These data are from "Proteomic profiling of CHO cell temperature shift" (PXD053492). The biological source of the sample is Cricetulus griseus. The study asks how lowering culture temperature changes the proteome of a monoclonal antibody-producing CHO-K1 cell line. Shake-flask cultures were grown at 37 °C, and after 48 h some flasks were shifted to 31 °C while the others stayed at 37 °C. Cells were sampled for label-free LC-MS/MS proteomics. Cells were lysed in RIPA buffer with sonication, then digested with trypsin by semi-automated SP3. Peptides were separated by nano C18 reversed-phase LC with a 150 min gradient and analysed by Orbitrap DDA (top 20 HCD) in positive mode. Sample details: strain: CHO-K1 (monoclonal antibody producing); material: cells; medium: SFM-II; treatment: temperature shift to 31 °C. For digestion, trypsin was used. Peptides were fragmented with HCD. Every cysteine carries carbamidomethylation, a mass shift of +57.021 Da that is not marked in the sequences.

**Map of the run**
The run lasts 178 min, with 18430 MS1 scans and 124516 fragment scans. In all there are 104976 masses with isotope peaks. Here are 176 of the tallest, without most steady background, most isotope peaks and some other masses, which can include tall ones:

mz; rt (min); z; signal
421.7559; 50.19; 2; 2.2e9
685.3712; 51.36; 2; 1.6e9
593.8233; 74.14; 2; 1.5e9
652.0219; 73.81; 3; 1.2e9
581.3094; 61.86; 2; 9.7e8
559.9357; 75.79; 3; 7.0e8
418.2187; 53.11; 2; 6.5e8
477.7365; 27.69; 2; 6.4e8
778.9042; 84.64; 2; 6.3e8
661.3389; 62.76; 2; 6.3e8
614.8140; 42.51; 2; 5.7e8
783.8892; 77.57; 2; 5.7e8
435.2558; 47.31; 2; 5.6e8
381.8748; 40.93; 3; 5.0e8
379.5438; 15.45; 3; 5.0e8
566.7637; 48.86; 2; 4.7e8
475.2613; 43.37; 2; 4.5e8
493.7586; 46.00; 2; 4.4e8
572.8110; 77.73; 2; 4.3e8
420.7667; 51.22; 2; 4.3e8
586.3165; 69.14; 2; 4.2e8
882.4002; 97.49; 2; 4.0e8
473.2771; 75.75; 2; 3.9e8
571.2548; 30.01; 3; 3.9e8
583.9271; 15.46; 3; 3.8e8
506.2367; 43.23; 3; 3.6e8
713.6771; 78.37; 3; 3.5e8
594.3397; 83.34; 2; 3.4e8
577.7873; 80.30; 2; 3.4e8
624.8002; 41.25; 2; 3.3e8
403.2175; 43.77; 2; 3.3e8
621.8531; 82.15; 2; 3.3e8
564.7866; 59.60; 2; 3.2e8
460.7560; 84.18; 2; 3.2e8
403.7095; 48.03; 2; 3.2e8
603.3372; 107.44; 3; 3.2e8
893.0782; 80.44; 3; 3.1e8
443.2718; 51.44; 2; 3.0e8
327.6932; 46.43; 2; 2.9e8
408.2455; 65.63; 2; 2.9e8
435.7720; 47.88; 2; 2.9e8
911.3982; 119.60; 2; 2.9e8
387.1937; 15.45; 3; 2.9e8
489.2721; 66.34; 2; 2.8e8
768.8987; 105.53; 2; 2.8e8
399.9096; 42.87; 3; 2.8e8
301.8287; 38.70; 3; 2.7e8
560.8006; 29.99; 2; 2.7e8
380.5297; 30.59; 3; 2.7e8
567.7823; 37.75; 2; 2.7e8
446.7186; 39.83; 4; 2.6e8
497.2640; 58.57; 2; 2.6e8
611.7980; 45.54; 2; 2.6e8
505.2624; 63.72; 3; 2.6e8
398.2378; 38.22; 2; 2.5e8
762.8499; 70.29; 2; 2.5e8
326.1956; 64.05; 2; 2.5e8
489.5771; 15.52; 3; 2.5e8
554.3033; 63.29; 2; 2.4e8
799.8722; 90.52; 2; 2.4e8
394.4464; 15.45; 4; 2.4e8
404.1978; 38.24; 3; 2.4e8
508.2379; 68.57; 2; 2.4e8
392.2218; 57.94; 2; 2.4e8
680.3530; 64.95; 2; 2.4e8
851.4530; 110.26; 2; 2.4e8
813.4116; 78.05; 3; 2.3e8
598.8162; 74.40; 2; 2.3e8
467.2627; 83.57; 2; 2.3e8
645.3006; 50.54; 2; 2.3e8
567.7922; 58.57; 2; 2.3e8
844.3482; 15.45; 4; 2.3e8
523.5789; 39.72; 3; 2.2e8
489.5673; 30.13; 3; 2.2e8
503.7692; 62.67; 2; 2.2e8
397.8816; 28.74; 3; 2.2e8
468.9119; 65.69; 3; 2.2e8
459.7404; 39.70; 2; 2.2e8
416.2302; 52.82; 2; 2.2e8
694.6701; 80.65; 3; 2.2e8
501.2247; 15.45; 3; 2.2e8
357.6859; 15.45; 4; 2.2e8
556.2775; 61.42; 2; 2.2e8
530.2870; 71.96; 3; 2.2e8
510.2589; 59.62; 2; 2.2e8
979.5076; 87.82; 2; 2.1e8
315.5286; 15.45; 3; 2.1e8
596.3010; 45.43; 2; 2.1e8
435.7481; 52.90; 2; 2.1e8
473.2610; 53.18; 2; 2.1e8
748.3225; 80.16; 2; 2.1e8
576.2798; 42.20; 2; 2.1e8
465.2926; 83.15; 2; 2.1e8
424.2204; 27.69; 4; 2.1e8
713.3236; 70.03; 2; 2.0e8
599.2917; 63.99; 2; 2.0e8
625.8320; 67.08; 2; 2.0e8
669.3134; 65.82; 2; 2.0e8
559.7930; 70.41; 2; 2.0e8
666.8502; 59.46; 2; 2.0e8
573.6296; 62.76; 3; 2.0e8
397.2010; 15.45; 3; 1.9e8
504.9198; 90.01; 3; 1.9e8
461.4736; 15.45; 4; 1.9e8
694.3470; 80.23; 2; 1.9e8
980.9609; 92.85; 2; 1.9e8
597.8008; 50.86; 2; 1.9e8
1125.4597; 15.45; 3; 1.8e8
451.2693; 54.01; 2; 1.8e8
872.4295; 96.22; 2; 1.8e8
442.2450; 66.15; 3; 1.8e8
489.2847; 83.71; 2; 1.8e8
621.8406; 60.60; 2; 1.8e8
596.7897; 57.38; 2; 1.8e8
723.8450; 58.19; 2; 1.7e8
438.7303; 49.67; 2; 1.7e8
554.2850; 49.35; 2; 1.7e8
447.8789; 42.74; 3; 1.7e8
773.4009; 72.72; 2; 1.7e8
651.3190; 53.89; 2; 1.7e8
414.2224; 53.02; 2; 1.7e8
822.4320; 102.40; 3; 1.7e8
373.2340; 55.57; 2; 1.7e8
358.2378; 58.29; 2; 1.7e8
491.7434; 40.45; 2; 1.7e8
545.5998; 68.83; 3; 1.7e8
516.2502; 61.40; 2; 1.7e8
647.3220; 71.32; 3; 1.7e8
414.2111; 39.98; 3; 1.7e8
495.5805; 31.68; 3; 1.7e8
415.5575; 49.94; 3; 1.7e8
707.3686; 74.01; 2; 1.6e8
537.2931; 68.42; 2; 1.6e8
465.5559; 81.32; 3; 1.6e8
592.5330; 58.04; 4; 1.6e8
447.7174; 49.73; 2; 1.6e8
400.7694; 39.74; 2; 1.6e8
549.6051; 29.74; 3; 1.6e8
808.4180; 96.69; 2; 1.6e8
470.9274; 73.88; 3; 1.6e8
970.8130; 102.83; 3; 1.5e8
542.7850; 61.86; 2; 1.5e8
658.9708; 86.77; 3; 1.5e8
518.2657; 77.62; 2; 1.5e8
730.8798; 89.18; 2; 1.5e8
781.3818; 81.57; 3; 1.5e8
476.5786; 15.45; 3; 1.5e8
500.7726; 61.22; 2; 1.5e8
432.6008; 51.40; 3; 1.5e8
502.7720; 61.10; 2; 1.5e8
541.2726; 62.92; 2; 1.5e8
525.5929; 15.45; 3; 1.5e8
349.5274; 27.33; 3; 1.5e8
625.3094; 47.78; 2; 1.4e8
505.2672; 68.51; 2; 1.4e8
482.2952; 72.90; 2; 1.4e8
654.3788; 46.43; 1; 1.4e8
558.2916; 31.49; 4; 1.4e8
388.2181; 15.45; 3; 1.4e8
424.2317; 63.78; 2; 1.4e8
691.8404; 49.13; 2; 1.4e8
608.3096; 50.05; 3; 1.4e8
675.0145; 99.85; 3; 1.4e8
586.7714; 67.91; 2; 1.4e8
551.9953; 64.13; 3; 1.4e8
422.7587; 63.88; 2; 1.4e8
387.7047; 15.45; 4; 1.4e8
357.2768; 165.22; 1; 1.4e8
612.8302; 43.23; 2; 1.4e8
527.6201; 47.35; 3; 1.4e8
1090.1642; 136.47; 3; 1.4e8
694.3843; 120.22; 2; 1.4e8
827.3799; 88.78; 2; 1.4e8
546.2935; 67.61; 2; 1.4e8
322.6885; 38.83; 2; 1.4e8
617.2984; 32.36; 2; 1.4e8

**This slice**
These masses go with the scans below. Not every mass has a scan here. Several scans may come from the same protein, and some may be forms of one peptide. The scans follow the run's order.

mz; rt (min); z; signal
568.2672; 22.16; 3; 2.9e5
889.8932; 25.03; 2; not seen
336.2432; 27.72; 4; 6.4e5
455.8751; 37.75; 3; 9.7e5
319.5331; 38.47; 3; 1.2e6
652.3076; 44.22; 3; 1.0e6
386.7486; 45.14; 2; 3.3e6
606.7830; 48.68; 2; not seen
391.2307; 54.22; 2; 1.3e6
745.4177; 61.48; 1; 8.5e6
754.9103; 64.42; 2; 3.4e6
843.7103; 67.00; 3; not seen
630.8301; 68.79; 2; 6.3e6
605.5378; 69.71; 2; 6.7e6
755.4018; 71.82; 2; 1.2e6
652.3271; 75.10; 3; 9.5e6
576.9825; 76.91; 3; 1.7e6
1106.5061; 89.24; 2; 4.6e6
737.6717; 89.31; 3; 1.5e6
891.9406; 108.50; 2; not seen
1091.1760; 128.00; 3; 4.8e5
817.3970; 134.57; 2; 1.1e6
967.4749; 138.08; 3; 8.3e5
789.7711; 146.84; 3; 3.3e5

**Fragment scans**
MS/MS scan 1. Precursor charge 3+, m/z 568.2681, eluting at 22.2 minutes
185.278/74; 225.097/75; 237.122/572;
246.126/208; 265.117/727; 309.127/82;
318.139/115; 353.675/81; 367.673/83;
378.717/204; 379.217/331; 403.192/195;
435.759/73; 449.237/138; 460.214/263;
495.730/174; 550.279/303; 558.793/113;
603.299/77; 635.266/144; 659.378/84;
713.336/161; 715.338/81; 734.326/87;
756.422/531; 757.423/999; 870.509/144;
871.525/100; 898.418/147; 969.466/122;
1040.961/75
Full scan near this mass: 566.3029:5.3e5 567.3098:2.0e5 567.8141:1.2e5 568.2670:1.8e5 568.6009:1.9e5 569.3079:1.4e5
Putative IDs:
1. CLSHHVANAYTSSQK, 99%
From: Torsin-1A-interacting protein 1 (LOC100755074, G3H7J2)
Peak assignments: 246.126 a2+ | 318.139 b5++ | 367.673 b6++ | 403.192 b7++ | 449.237 y4+ | 460.214 b8++ | 495.730 b9++ | 550.279 y5+ | 603.299 y11++ | 635.266 b5+ | 713.336 y6+ | 715.338 y13++ | 734.326 b6+ | 898.418 y8+ | 969.466 y9+

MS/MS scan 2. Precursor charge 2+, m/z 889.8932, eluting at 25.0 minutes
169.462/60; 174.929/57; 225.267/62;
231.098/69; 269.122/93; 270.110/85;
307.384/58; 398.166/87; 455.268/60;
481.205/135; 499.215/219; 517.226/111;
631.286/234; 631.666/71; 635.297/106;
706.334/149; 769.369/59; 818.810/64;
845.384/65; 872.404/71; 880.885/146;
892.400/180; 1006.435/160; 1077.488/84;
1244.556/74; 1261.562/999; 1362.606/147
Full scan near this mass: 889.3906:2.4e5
Putative IDs:
1. AGGTETPSANGEAGGGESTK picked at isotope +1, 90%
From: DnaJ heat shock protein family (Hsp40) member B12 (Dnajb12, G3HJ29)
Peak assignments: 231.098 int TE | 269.122 b4-H2O+ | 398.166 b5-H2O+ | 499.215 b6-H2O+ | 517.226 b6+ | 631.286 y14++ | 635.297 y7+ | 706.334 y8+ | 880.885 precursor-NH3++ | 892.400 y10+ | 1006.435 y11+ | 1077.488 y12+ | 1261.562 y14+ | 1362.606 y15+

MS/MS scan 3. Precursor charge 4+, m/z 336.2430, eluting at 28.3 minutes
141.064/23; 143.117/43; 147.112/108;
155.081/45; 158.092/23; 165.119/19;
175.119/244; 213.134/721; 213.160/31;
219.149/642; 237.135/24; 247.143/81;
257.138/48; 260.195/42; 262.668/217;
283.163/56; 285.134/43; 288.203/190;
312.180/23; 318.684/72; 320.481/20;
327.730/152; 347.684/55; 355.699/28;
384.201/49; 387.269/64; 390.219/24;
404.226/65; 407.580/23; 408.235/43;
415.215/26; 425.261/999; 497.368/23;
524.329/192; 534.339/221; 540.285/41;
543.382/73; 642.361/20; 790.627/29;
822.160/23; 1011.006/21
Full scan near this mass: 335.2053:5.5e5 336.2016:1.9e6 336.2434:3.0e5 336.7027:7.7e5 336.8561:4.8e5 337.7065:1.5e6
Putative IDs: unassigned

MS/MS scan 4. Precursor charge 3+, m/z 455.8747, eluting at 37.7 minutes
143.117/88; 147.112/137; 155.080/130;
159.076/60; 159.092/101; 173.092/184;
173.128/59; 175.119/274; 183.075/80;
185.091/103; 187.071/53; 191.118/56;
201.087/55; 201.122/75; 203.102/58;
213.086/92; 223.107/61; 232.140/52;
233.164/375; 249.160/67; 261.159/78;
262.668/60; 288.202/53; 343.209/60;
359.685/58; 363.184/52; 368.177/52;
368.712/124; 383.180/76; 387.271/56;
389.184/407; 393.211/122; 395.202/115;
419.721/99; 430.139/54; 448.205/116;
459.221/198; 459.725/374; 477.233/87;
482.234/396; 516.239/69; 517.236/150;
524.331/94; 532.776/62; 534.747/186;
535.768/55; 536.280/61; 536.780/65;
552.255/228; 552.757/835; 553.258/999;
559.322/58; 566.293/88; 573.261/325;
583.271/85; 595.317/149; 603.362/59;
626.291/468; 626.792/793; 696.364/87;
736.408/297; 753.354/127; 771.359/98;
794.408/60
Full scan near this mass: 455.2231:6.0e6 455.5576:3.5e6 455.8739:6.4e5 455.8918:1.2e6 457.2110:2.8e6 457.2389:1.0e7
Putative IDs:
1. EAPDGCPDHVLR, 99%
From: Neurochondrin (Ncdn, A0A9J7JE19)
Peak assignments: 173.092 a2+ | 175.119 y1+ | 183.075 b2-H2O+ | 201.087 b2+ | 262.668 y4++ | 288.202 y2+ | 368.712 y6++ | 387.271 y3+ | 389.184 y10+++ | 477.233 y8++ | 524.331 y4+ | 534.747 y9++ | 583.271 y10++ | 736.408 y6+

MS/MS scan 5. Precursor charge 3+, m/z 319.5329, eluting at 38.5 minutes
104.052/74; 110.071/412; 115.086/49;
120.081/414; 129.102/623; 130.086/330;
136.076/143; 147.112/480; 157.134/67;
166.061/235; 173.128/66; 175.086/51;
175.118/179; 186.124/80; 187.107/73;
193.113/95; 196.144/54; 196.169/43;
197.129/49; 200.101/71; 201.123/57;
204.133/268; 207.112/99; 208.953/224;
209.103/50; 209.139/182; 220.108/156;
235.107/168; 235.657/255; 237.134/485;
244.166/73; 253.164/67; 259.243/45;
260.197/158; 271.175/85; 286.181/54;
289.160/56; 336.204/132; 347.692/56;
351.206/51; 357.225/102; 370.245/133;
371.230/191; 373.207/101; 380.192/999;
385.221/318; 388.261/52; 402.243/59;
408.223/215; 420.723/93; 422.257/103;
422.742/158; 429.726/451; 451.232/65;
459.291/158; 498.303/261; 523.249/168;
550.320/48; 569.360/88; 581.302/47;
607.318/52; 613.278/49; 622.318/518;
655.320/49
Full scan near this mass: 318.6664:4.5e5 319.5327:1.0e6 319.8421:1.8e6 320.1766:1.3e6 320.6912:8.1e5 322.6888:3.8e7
Putative IDs:
1. IRDLAQLK, 99%
From: Signal transducer and activator of transcription (Stat6, A0A061IQD6)
Peak assignments: 129.102 y1-H2O+ | 130.086 y1-NH3+ | 147.112 y1+ | 193.113 b3++ | 253.164 b2-NH3+ | 260.197 y2+ | 357.225 a3+ | 370.245 y3-H2O+ | 371.230 y3-NH3+ | 385.221 b3+ | 388.261 y3+ | 422.257 y7++ | 459.291 y4+ | 498.303 b4+

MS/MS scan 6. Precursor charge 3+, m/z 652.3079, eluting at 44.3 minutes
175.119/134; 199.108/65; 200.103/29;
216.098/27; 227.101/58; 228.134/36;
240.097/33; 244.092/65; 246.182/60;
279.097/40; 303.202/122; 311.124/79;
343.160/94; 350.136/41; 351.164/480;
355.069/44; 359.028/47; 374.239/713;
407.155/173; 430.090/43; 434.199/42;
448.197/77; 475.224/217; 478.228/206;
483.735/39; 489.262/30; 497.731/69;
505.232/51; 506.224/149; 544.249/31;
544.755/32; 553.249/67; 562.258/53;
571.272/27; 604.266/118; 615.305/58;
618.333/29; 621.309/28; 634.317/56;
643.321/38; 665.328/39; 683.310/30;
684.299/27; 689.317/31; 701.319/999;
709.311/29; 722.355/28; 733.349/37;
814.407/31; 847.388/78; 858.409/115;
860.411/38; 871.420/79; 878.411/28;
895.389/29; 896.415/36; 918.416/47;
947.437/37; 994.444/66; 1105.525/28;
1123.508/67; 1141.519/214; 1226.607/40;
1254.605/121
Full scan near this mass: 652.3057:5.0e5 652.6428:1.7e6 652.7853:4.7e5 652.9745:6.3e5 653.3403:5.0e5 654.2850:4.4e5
Putative IDs:
1. GGTAGAHLGSSSTGLPEGAGDR, 90%
From: Torsin-1A-interacting protein 1 (LOC100755074, G3H7J2)
Peak assignments: 175.119 y1+ | 199.108 int PE-CO | 200.103 int AGA | 216.098 b3+ | 227.101 int PE | 244.092 int AGD | 351.164 y7++ | 475.224 y5+ | 478.228 y10-NH3++ | 562.258 b14-H2O++ | 604.266 y6+ | 665.328 b8+ | 683.310 y7-H2O+ | 684.299 y7-NH3+ | 701.319 y7+ | 722.355 b9+ | 814.407 y8+ | 871.420 y9+ | 878.411 b11-H2O+ | 896.415 b11+ | 1123.508 b14-H2O+ | 1141.519 b14+ | 1226.607 a15+ | 1254.605 b15+

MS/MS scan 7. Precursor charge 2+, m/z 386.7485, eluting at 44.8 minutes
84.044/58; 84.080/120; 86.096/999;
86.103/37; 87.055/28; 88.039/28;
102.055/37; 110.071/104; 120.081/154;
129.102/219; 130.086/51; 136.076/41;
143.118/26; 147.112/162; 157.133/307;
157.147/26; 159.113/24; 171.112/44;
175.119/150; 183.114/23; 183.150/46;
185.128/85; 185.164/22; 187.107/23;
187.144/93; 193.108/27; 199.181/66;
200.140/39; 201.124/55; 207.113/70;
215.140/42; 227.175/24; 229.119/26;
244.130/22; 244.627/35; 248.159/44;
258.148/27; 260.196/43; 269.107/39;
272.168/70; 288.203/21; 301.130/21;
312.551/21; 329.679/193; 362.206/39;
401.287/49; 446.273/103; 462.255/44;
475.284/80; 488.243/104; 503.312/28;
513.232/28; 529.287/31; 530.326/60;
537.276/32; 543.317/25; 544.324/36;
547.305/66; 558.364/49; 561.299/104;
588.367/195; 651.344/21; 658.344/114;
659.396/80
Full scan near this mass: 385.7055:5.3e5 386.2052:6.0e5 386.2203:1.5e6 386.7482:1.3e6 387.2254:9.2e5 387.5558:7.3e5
Putative IDs:
1. AILLNTK, 75%
From: Ras GTPase-activating-like protein IQGAP1 (Iqgap1, A0A8C2MPD4), if the peptide is right
Peak assignments: 84.080 K-NH3 immonium | 86.096 L/I immonium | 87.055 N immonium | 129.102 y1-H2O+ | 130.086 y1-NH3+ | 147.112 y1+ | 157.133 a2+ | 185.128 b2+ | 248.159 y2+ | 362.206 y3+ | 475.284 y4+ | 588.367 y5+

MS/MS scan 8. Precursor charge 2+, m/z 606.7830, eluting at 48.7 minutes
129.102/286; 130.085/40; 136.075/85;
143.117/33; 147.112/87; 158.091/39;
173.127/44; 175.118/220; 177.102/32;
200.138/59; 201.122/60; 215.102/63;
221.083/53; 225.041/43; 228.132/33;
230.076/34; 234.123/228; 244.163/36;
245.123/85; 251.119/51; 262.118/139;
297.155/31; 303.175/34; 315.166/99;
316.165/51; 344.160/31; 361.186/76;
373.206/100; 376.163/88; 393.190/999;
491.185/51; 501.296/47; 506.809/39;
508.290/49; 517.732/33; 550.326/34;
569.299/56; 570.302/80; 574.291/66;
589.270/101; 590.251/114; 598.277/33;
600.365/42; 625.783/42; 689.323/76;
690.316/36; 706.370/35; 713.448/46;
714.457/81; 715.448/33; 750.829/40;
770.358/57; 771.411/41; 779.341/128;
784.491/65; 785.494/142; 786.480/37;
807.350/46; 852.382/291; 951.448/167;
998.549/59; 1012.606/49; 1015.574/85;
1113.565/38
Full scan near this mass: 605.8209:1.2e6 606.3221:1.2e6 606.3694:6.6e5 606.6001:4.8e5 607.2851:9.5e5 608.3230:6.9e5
Putative IDs:
1. NFVYDQSPSR, 99%
From: Nuclear distribution protein nudE homolog 1 isoform X1 (Nde1, G3HFN0)
Peak assignments: 136.075 Y immonium | 158.091 y1-NH3+ | 175.118 y1+ | 234.123 a2+ | 245.123 y2-NH3+ | 262.118 b2+ | 344.160 b3-NH3+ | 361.186 b3+ | 574.291 y5+ | 689.323 y6+ | 852.382 y7+ | 951.448 y8+
Further peaks fit a co-eluting peptide: LSNLALVKPEK [z=2] - 147.112 y1+ | 201.122 b2+ | 315.166 b3+ | 373.206 y3+ | 600.365 y5+ | 713.448 y6+ | 784.491 y7+

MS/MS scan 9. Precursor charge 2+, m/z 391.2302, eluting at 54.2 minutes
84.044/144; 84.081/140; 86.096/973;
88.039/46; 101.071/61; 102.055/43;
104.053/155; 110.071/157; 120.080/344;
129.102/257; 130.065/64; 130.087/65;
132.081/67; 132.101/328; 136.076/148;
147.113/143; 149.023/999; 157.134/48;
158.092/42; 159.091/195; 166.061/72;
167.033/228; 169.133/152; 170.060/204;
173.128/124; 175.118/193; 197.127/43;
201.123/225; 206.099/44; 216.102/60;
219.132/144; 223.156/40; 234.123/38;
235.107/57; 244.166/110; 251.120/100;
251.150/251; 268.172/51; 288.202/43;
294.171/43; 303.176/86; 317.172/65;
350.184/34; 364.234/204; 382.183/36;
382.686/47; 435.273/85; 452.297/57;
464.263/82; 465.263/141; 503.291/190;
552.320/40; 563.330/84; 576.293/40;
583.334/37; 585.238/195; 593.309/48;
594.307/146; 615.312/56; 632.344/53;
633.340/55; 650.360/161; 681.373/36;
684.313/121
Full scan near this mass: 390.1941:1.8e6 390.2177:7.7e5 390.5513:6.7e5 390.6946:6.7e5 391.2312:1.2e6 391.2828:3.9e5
Putative IDs:
1. IHLAQSL, 95%
From: Exportin-2 (Cse1l, G3HES3)
Peak assignments: 84.044 Q-NH3 immonium | 86.096 L/I immonium | 101.071 Q immonium | 110.071 H immonium | 132.101 y1+ | 201.123 y2-H2O+ | 219.132 y2+ | 223.156 a2+ | 251.150 b2+ | 317.172 b6-NH3++ | 364.234 b3+ | 435.273 b4+ | 563.330 b5+ | 632.344 b6-H2O+ | 633.340 b6-NH3+ | 650.360 b6+

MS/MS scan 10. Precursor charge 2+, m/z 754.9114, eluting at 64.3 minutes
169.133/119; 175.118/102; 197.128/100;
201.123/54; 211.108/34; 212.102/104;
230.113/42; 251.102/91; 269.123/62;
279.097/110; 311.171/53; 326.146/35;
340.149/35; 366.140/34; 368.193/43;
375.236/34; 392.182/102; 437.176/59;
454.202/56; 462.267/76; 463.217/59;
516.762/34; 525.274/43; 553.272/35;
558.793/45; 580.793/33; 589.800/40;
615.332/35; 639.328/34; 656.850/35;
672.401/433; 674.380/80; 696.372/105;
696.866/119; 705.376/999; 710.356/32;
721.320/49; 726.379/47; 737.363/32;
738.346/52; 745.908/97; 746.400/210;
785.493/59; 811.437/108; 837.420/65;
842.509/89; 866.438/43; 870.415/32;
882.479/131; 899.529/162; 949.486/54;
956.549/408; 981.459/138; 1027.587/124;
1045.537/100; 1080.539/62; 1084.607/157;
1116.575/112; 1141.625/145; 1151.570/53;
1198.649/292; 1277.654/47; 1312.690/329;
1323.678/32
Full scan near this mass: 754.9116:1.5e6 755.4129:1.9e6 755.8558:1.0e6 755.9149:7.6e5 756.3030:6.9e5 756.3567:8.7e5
Putative IDs:
1. VPNGGGAGGGLPISTVR, 99%
From: Cyclin-dependent kinase 4 (I79_015205, G3HW57)
Peak assignments: 169.133 a2+ | 175.118 y1+ | 197.128 b2+ | 201.123 int IS | 212.102 int PN | 269.123 int PNG | 311.171 b3+ | 326.146 int PNGG | 368.193 b4+ | 375.236 y3+ | 454.202 int PNGGGA | 462.267 y4+ | 525.274 a7+ | 553.272 b7+ | 656.850 y15++ | 672.401 y6+ | 696.372 y16-H2O++ | 696.866 y16-NH3++ | 705.376 y16++ | 745.908 precursor-H2O++ | 746.400 precursor-NH3++ | 785.493 y7+ | 837.420 b11+ | 842.509 y8+ | 899.529 y9+ | 956.549 y10+ | 1027.587 y11+ | 1084.607 y12+ | 1116.575 b14-H2O+ | 1141.625 y13+ | 1198.649 y14+ | 1312.690 y15+

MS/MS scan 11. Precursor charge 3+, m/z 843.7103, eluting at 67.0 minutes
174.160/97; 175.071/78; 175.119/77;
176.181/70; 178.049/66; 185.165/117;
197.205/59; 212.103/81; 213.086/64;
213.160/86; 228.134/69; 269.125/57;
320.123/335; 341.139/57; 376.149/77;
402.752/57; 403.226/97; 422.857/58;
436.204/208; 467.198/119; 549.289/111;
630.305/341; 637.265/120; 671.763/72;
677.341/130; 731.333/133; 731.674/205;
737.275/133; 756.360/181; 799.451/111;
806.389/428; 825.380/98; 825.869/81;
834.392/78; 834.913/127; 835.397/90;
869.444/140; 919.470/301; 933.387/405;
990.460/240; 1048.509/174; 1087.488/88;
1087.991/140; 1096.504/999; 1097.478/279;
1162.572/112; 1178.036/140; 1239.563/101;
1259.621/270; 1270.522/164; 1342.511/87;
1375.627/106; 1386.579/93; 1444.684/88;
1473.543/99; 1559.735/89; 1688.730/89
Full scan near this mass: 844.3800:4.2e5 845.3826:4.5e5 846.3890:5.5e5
Putative IDs:
1. SSYPDYKEGQDPNEIEQLSSDK, 99%
From: Cytoplasmic 60S subunit biogenesis factor ZNF622 (H671_2g5611, A0A061IK39)
Peak assignments: 175.071 b2+ | 212.103 int PN | 213.086 int PD | 320.123 b3-H2O+ | 376.149 int YPD | 436.204 y4+ | 549.289 y5+ | 630.305 y11++ | 677.341 y6+ | 731.333 y19+++ | 731.674 y19+++ M+1 | 806.389 y7+ | 919.470 y8+ | 990.460 y17++ | 1048.509 y9+ | 1087.488 y19-H2O++ | 1087.991 y19-NH3++ | 1096.504 y19++ | 1162.572 y10+ | 1178.036 y20++ | 1259.621 y11+ | 1270.522 b11+ | 1559.735 y14+ | 1688.730 y15+

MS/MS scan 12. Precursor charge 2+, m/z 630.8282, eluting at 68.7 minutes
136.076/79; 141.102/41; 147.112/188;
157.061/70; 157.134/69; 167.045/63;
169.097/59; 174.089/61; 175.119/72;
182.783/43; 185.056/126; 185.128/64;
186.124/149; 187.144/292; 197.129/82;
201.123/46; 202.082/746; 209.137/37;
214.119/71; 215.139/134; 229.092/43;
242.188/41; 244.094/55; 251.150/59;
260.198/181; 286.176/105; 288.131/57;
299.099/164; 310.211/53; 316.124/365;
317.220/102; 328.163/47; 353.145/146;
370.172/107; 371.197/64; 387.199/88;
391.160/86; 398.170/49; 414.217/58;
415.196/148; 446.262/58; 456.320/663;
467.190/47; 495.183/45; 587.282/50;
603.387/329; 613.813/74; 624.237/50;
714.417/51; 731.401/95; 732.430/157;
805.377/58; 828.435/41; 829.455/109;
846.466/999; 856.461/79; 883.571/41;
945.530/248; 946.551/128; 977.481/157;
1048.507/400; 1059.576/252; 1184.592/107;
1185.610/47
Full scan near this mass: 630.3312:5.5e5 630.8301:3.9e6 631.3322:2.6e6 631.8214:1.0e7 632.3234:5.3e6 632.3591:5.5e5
Putative IDs:
1. SNNVNEFPVLK, 99%
From: Exportin-2 (Cse1l, G3HES3)
Peak assignments: 147.112 y1+ | 174.089 a2+ | 185.056 b2-NH3+ | 186.124 int NV-CO | 197.129 int PV | 202.082 b2+ | 214.119 int NV | 229.092 int NN | 242.188 y2-H2O+ | 244.094 int NE | 260.198 y2+ | 288.131 a3+ | 299.099 b3-NH3+ | 310.211 int PVL | 316.124 b3+ | 328.163 int NNV | 387.199 a4+ | 391.160 int NEF | 398.170 b4-NH3+ | 415.196 b4+ | 456.320 y4+ | 603.387 y5+ | 714.417 y6-H2O+ | 732.430 y6+ | 829.455 y7-NH3+ | 846.466 y7+ | 945.530 y8+ | 1059.576 y9+

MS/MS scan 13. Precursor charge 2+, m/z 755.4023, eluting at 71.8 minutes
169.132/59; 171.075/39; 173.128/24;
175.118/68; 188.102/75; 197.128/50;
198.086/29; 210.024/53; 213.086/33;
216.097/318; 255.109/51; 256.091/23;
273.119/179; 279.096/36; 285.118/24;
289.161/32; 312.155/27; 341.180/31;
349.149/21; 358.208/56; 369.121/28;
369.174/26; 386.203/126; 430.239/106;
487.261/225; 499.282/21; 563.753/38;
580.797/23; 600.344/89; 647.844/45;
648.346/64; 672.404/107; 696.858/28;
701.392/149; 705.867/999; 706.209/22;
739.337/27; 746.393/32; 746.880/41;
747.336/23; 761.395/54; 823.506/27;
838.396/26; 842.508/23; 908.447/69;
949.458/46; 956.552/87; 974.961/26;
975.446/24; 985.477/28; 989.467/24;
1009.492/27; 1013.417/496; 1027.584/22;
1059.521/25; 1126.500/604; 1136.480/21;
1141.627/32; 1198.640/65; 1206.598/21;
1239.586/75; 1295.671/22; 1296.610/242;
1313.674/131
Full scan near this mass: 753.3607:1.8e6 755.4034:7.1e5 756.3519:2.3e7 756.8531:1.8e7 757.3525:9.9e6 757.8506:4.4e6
Compared with scan 10, this peptide measures about 0.98 Da heavier. The peaks in common include scan 10's b2+, y1+, y6+, y8+, y10+, y11+, y13+ and y14+. Moved by the same mass, divided by the ion's charge: scan 10's b3+ to 312.155, b4+ to 369.174, b11+ to 838.396, y15+ to 1313.674, y16++ to 705.867.
Putative IDs:
1. VPN[Deamidated]GGGAGGGLPISTVR, 99%
From: Cyclin-dependent kinase 4 (I79_015205, G3HW57)
Peak assignments: 169.132 a2+ | 175.118 y1+ | 197.128 b2+ | 312.155 b3+ | 341.180 a4+ | 358.208 y3-NH3+ | 369.174 b4+ | 648.346 y15-H2O++ | 672.404 y6+ | 696.858 y16-H2O++ | 705.867 y16++ | 746.393 precursor-H2O++ | 746.880 precursor-NH3++ | 838.396 b11+ | 842.508 y8+ | 956.552 y10+ | 1027.584 y11+ | 1141.627 y13+ | 1198.640 y14+ | 1295.671 y15-H2O+ | 1313.674 y15+

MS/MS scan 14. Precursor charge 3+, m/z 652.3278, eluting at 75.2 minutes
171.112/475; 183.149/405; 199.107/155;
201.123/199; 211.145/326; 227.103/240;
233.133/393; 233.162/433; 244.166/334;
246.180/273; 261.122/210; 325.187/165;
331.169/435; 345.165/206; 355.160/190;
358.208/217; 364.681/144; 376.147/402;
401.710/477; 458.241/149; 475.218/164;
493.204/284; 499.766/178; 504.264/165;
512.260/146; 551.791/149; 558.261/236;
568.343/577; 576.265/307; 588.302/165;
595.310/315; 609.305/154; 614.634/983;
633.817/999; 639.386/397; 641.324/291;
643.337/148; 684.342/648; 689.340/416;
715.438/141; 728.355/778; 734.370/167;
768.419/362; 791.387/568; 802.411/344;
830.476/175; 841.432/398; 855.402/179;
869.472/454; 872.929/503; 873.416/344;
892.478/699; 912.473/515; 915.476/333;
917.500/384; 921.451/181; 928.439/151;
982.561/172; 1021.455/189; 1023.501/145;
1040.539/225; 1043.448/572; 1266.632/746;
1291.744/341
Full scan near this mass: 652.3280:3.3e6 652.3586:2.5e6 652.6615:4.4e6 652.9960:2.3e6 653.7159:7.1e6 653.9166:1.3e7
Putative IDs:
1. LPYDVTPEQALSHEEVK, 99%
From: Ras GTPase-activating-like protein IQGAP1 (Iqgap1, A0A8C2MPD4)
Peak assignments: 183.149 a2+ | 211.145 b2+ | 246.180 y2+ | 355.160 int PEQ | 364.681 y6++ | 376.147 int PYD | 475.218 int PYDV | 504.264 y4+ | 512.260 y9-NH3++ | 576.265 int PYDVT | 588.302 b5+ | 614.634 y16+++ | 633.817 y11++ | 641.324 y5+ | 684.342 y12++ | 689.340 b6+ | 728.355 y6+ | 791.387 y14++ | 841.432 y7+ | 855.402 b15++ | 872.929 y15++ | 912.473 y8+ | 921.451 y16++ | 1023.501 y9-NH3+ | 1040.539 y9+ | 1266.632 y11+

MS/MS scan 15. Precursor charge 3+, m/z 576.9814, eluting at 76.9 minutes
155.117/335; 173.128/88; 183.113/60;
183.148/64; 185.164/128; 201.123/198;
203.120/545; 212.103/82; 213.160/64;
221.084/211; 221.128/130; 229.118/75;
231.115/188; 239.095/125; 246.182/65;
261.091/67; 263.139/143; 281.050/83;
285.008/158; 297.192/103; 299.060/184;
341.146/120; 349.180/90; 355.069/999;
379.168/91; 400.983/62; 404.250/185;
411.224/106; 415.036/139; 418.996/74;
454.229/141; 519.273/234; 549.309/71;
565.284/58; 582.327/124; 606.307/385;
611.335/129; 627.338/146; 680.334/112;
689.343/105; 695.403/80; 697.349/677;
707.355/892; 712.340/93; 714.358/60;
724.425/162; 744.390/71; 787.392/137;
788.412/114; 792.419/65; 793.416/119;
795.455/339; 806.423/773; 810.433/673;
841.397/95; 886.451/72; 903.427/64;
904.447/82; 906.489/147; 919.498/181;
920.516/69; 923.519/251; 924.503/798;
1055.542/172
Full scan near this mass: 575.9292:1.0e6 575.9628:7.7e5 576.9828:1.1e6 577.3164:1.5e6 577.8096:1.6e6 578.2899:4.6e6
Putative IDs:
1. DLKPENILVTSN[Deamidated]GTVK, 99%
From: Cyclin-dependent kinase 4 (I79_015205, G3HW57)
Peak assignments: 185.164 int LV-CO | 201.123 a2+ | 213.160 int LV | 229.118 b2+ | 246.182 y2+ | 341.146 int PEN | 349.180 b6++ | 404.250 y4+ | 454.229 int PENI | 519.273 y5+ | 606.307 y6+ | 689.343 y7-H2O+ | 697.349 b6+ | 707.355 y7+ | 788.412 y8-H2O+ | 792.419 b7-H2O+ | 806.423 y8+ | 810.433 b7+ | 906.489 b8-NH3+ | 919.498 y9+ | 923.519 b8+

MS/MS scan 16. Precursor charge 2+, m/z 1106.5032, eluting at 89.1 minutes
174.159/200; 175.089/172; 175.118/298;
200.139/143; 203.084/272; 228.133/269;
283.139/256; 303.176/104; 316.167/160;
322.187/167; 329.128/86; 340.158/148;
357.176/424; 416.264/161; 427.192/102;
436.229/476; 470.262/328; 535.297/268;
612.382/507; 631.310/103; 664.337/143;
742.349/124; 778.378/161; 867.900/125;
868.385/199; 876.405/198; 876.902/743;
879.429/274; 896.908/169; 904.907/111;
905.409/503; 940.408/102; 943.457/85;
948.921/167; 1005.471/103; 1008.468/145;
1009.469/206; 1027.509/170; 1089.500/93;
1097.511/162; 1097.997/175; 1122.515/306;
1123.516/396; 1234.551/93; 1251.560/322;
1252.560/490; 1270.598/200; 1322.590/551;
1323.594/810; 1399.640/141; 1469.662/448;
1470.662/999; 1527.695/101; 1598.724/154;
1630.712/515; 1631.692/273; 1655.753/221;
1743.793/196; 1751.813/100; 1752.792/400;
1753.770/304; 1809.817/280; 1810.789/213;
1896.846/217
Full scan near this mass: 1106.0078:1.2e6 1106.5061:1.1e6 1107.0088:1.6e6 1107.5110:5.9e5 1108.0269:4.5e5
Putative IDs:
1. AMLSGPGQFAEN[Deamidated]ETNEVNFR, 85%
2. AMLSGPGQ[Deamidated]FAENETNEVNFR, 5%
Same sequence; the site is what is uncertain.
From: Elongin-C (Eloc, A0A8C2LDS9)
Peak assignments for the leading candidate: 175.089 a2+ | 175.118 y1+ | 203.084 b2+ | 283.139 int PGQ | 316.167 b3+ | 322.187 y2+ | 436.229 y3+ | 535.297 y4+ | 664.337 y5+ | 742.349 b8+ | 778.378 y6+ | 867.900 y15-H2O++ | 868.385 y15-NH3++ | 876.902 y15++ | 879.429 y7+ | 896.908 y16-NH3++ | 905.409 y16++ | 940.408 y17-NH3++ | 948.921 y17++ | 1005.471 y18++ | 1008.468 y8+ | 1089.500 b11+ | 1097.511 precursor-H2O++ | 1097.997 precursor-NH3++ | 1123.516 y9+ | 1234.551 y10-H2O+ | 1252.560 y10+ | 1323.594 y11+ | 1470.662 y12+ | 1598.724 y13+ | 1655.753 y14+ | 1752.792 y15+ | 1809.817 y16+ | 1896.846 y17+

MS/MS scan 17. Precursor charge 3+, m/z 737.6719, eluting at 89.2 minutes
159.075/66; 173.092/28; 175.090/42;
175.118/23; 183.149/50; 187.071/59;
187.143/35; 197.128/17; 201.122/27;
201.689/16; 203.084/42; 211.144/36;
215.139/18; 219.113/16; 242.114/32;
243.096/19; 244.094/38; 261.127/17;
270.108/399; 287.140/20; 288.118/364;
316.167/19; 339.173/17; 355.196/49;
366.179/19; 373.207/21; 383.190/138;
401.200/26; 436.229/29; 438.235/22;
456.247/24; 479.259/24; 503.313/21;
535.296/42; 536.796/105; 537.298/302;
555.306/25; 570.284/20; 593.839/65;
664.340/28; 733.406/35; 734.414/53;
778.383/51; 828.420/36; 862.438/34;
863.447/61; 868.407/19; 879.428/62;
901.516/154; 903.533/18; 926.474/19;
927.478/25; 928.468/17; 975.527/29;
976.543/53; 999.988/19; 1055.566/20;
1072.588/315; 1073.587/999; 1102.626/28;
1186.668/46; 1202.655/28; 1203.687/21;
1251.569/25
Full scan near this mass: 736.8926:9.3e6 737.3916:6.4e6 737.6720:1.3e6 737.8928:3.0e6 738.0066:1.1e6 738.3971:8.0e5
Relative to scan 16, the neutral mass is about 1.00 Da lighter. Recurring here: that scan's b2+, b3+, y1+, y3+, y4+, y5+, y6+ and y7+.
Putative IDs:
1. AMLSGPGQFAENETNEVNFR, 90%
From: Elongin-C (Eloc, A0A8C2LDS9)
Peak assignments: 175.090 a2+ | 175.118 y1+ | 203.084 b2+ | 316.167 b3+ | 436.229 y3+ | 535.296 y4+ | 664.340 y5+ | 778.383 y6+ | 879.428 y7+
Further peaks fit a co-eluting peptide: DATLPLETEGSLVK [z=2] - 187.071 b2+ | 288.118 b3+ | 401.200 b4+ | 503.313 y5+ | 733.406 y7+ | 975.527 y9+ | 1072.588 y10+

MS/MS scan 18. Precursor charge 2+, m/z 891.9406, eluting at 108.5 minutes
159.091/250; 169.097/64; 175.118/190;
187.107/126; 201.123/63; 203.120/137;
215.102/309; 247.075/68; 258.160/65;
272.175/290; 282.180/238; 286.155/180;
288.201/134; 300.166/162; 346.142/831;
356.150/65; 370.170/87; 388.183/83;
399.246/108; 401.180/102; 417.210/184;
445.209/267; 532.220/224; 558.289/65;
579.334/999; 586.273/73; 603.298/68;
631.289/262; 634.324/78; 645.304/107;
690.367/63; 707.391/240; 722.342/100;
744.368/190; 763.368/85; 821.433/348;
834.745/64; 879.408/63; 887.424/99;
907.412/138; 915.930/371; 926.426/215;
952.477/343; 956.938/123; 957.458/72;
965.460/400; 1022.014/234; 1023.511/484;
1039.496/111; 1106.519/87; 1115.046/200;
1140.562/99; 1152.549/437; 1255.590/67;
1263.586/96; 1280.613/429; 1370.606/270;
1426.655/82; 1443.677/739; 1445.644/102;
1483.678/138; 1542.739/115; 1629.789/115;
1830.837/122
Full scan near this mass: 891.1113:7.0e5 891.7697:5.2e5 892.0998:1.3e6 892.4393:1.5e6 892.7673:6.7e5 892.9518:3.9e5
Putative IDs:
1. VSLLDDTIYECVVEK, 90%
From: Protein 4.1 (Epb41, A0A9J7K2X7)
Peak assignments: 169.097 b2-H2O+ | 187.107 b2+ | 282.180 b3-H2O+ | 634.324 y5+ | 744.368 b7+ | 763.368 y6+ | 926.426 y7+ | 1039.496 y8+ | 1140.562 y9+ | 1255.590 y10+ | 1370.606 y11+ | 1483.678 y12+
Further peaks fit a co-eluting peptide: VDMVWIVGGSSVYKEAMNQPGHLR [z=3] - 175.118 y1+ | 215.102 b2+ | 288.201 y2+ | 346.142 b3+ | 445.209 b4+ | 579.334 y5+ | 631.289 b5+ | 707.391 y6+ | 821.433 y7+ | 952.477 y8+ | 1023.511 y9+ | 1152.549 y10+

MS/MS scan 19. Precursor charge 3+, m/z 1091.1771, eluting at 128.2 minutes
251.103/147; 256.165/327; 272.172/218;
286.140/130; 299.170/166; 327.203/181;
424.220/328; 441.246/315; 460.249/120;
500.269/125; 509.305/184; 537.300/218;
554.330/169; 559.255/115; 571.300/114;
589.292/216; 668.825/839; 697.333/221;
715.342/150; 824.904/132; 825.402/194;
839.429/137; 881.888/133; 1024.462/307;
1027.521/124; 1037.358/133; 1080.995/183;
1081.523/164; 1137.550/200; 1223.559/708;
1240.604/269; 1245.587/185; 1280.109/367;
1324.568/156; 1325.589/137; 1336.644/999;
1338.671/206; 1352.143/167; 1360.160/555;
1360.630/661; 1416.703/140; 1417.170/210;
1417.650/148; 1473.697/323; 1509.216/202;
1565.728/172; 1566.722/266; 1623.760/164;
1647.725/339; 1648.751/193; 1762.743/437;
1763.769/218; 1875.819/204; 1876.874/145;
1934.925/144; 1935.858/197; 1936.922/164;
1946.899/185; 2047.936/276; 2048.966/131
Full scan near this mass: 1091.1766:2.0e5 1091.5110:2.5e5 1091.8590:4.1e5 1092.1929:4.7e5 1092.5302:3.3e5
Putative IDs: unidentified
Part of the spectrum fits: AAIANLCIGDLITAIDGEDTSSMTHLEAQNK [z=3] - 256.165 b3+ | 327.203 b4+ | 441.246 b5+ | 460.249 y4+ | 554.330 b6+ | 589.292 y5+ | 1245.587 y11+ | 1647.725 y15+ | 1762.743 y16+ | 2047.936 y19+

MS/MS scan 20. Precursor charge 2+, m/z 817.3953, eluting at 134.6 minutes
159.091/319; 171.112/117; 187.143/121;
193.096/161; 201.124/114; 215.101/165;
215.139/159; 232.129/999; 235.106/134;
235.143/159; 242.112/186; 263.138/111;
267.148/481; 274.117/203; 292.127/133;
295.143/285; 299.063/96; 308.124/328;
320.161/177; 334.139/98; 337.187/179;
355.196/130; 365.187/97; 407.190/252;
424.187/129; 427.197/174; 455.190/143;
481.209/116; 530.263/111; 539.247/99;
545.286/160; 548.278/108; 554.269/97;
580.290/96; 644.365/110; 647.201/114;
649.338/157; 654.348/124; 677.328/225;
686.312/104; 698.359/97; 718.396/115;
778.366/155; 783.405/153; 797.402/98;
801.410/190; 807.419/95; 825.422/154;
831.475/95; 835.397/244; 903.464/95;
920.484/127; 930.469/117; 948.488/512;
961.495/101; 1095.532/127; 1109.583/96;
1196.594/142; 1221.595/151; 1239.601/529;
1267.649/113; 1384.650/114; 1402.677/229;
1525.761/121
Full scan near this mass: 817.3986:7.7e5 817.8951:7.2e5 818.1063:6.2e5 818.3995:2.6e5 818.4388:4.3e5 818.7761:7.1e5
Putative IDs:
1. FFEGPVTGIFSGYVN, 99%
From: Exportin-2 (Cse1l, G3HES3)
Peak assignments: 171.112 int GI | 201.124 int VT | 215.101 y2-NH3+ | 232.129 y2+ | 235.106 int FS | 235.143 int YV-CO | 263.138 int YV | 267.148 a2+ | 274.117 int FSG-H2O | 292.127 int FSG | 295.143 b2+ | 308.124 int SGY | 320.161 int GYV | 334.139 int FEG | 355.196 int GPVT | 407.190 int SGYV | 424.187 b3+ | 455.190 int FSGY | 481.209 b4+ | 539.247 y5+ | 649.338 a6+ | 677.328 b6+ | 686.312 y6+ | 778.366 b7+ | 835.397 b8+ | 920.484 a9+ | 930.469 b9-H2O+ | 948.488 b9+ | 1221.595 b12-H2O+ | 1239.601 b12+ | 1384.650 b13-H2O+ | 1402.677 b13+

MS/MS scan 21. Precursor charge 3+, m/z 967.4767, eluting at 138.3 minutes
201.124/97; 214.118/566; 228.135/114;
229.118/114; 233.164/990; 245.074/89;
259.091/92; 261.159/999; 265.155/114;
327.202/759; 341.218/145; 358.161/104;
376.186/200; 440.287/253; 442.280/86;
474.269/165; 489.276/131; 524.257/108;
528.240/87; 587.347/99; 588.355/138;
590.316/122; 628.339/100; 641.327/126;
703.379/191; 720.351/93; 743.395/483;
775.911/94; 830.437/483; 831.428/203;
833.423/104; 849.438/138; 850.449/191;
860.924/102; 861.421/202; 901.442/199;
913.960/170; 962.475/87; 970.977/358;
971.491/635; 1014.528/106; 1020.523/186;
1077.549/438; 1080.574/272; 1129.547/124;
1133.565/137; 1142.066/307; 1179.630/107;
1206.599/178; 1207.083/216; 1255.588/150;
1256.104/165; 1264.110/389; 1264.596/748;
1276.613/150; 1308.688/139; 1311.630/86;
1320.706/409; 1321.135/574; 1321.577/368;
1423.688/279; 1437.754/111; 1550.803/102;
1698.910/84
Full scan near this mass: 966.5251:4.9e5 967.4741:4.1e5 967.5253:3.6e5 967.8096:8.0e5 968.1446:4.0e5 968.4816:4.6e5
Putative IDs:
1. LFLDEENVNEFLEEVLHSPLTQER, 99%
From: Protein kintoun (Dnaaf2, A0A8C2M3E8)
Peak assignments: 201.124 int LD-CO | 214.118 int NV | 229.118 int LD | 233.164 a2+ | 259.091 int EE | 261.159 b2+ | 358.161 int LDE | 376.186 int FLD | 489.276 b4+ | 628.339 y5-H2O+ | 743.395 y6+ | 775.911 y13++ | 830.437 y7+ | 849.438 y14++ | 913.960 y15++ | 962.475 y16-NH3++ | 970.977 y16++ | 1020.523 y17++ | 1077.549 y18++ | 1080.574 y9+ | 1133.565 y19-NH3++ | 1142.066 y19++ | 1179.630 y10+ | 1206.599 y20++ | 1255.588 y21-NH3++ | 1264.110 y21++ | 1308.688 y11+ | 1311.630 y22-H2O++ | 1437.754 y12+ | 1550.803 y13+

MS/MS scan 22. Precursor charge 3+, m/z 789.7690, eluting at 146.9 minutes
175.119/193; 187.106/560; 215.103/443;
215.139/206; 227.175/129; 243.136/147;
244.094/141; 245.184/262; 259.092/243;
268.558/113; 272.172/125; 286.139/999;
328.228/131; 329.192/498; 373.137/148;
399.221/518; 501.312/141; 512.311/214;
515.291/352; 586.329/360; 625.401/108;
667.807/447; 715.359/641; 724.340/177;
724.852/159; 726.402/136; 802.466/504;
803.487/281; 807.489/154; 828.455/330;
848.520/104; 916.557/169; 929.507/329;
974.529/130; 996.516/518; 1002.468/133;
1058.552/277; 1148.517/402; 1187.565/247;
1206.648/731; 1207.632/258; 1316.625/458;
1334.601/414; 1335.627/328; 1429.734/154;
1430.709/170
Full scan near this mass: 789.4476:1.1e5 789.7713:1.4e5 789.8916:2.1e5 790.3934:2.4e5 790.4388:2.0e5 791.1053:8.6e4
Putative IDs:
1. DVALILTVLLEEETLEASVGPR, 99%
From: Torsin-1A-interacting protein 1 (LOC100755074, G3H7J2)
Peak assignments: 175.119 y1+ | 187.106 a2+ | 215.103 b2+ | 215.139 int LT | 227.175 int LI | 243.136 int LE | 259.092 int EE | 272.172 y2+ | 286.139 b3+ | 329.192 y3+ | 399.221 b4+ | 512.311 b5+ | 515.291 y5+ | 586.329 y6+ | 625.401 b6+ | 715.359 y13++ | 807.489 b8-H2O+ | 828.455 y8+ | 929.507 y9+ | 1058.552 y10+ | 1316.625 y12+ | 1429.734 y13+

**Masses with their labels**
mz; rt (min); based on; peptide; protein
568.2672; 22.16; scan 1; CLSHHVANAYTSSQK; Torsin-1A-interacting protein 1 (G3H7J2)
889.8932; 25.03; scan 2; AGGTETPSANGEAGGGESTK picked at isotope +1; Dnajb12
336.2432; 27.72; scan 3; unknown; -
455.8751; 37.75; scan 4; EAPDGCPDHVLR; Ncdn
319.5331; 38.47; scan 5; IRDLAQLK; Stat6
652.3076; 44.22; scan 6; GGTAGAHLGSSSTGLPEGAGDR; Torsin-1A-interacting protein 1 (G3H7J2)
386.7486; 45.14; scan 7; AILLNTK (uncertain); Iqgap1, if the peptide is right
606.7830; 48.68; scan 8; NFVYDQSPSR; Nde1
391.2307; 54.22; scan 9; IHLAQSL; Cse1l
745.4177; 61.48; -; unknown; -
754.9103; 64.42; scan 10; VPNGGGAGGGLPISTVR; Cyclin-dependent kinase 4 (G3HW57)
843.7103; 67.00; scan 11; SSYPDYKEGQDPNEIEQLSSDK; Cytoplasmic 60S subunit biogenesis factor ZNF622 (A0A061IK39)
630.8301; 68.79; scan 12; SNNVNEFPVLK; Cse1l
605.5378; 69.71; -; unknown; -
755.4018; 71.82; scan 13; VPN[Deamidated]GGGAGGGLPISTVR; Cyclin-dependent kinase 4 (G3HW57)
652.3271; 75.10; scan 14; LPYDVTPEQALSHEEVK; Iqgap1
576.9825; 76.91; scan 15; DLKPENILVTSN[Deamidated]GTVK; Cyclin-dependent kinase 4 (G3HW57)
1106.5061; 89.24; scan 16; AMLSGPGQFAEN[Deamidated]ETNEVNFR (site uncertain); Eloc
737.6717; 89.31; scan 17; AMLSGPGQFAENETNEVNFR; Eloc
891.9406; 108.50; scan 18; VSLLDDTIYECVVEK; Epb41
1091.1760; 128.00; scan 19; unknown; -
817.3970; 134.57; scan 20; FFEGPVTGIFSGYVN; Cse1l
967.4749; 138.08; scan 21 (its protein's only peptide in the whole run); LFLDEENVNEFLEEVLHSPLTQER; Dnaaf2 (rests on one peptide)
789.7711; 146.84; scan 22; DVALILTVLLEEETLEASVGPR; Torsin-1A-interacting protein 1 (G3H7J2)

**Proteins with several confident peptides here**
- Scans 1, 6 and 22: 3 peptides of Torsin-1A-interacting protein 1 (LOC100755074, G3H7J2). These scans cover residues 134-155, 319-333 and 400-421 of its 479 residues.
- Scans 9, 12 and 20: 3 peptides of Exportin-2 (Cse1l, G3HES3). These scans cover residues 396-410, 471-481 and 926-932 of its 971 residues.
- Scans 10, 13 and 15: 2 peptides of Cyclin-dependent kinase 4 (I79_015205, G3HW57). These scans cover residues 120-136 and 221-236 of its 367 residues.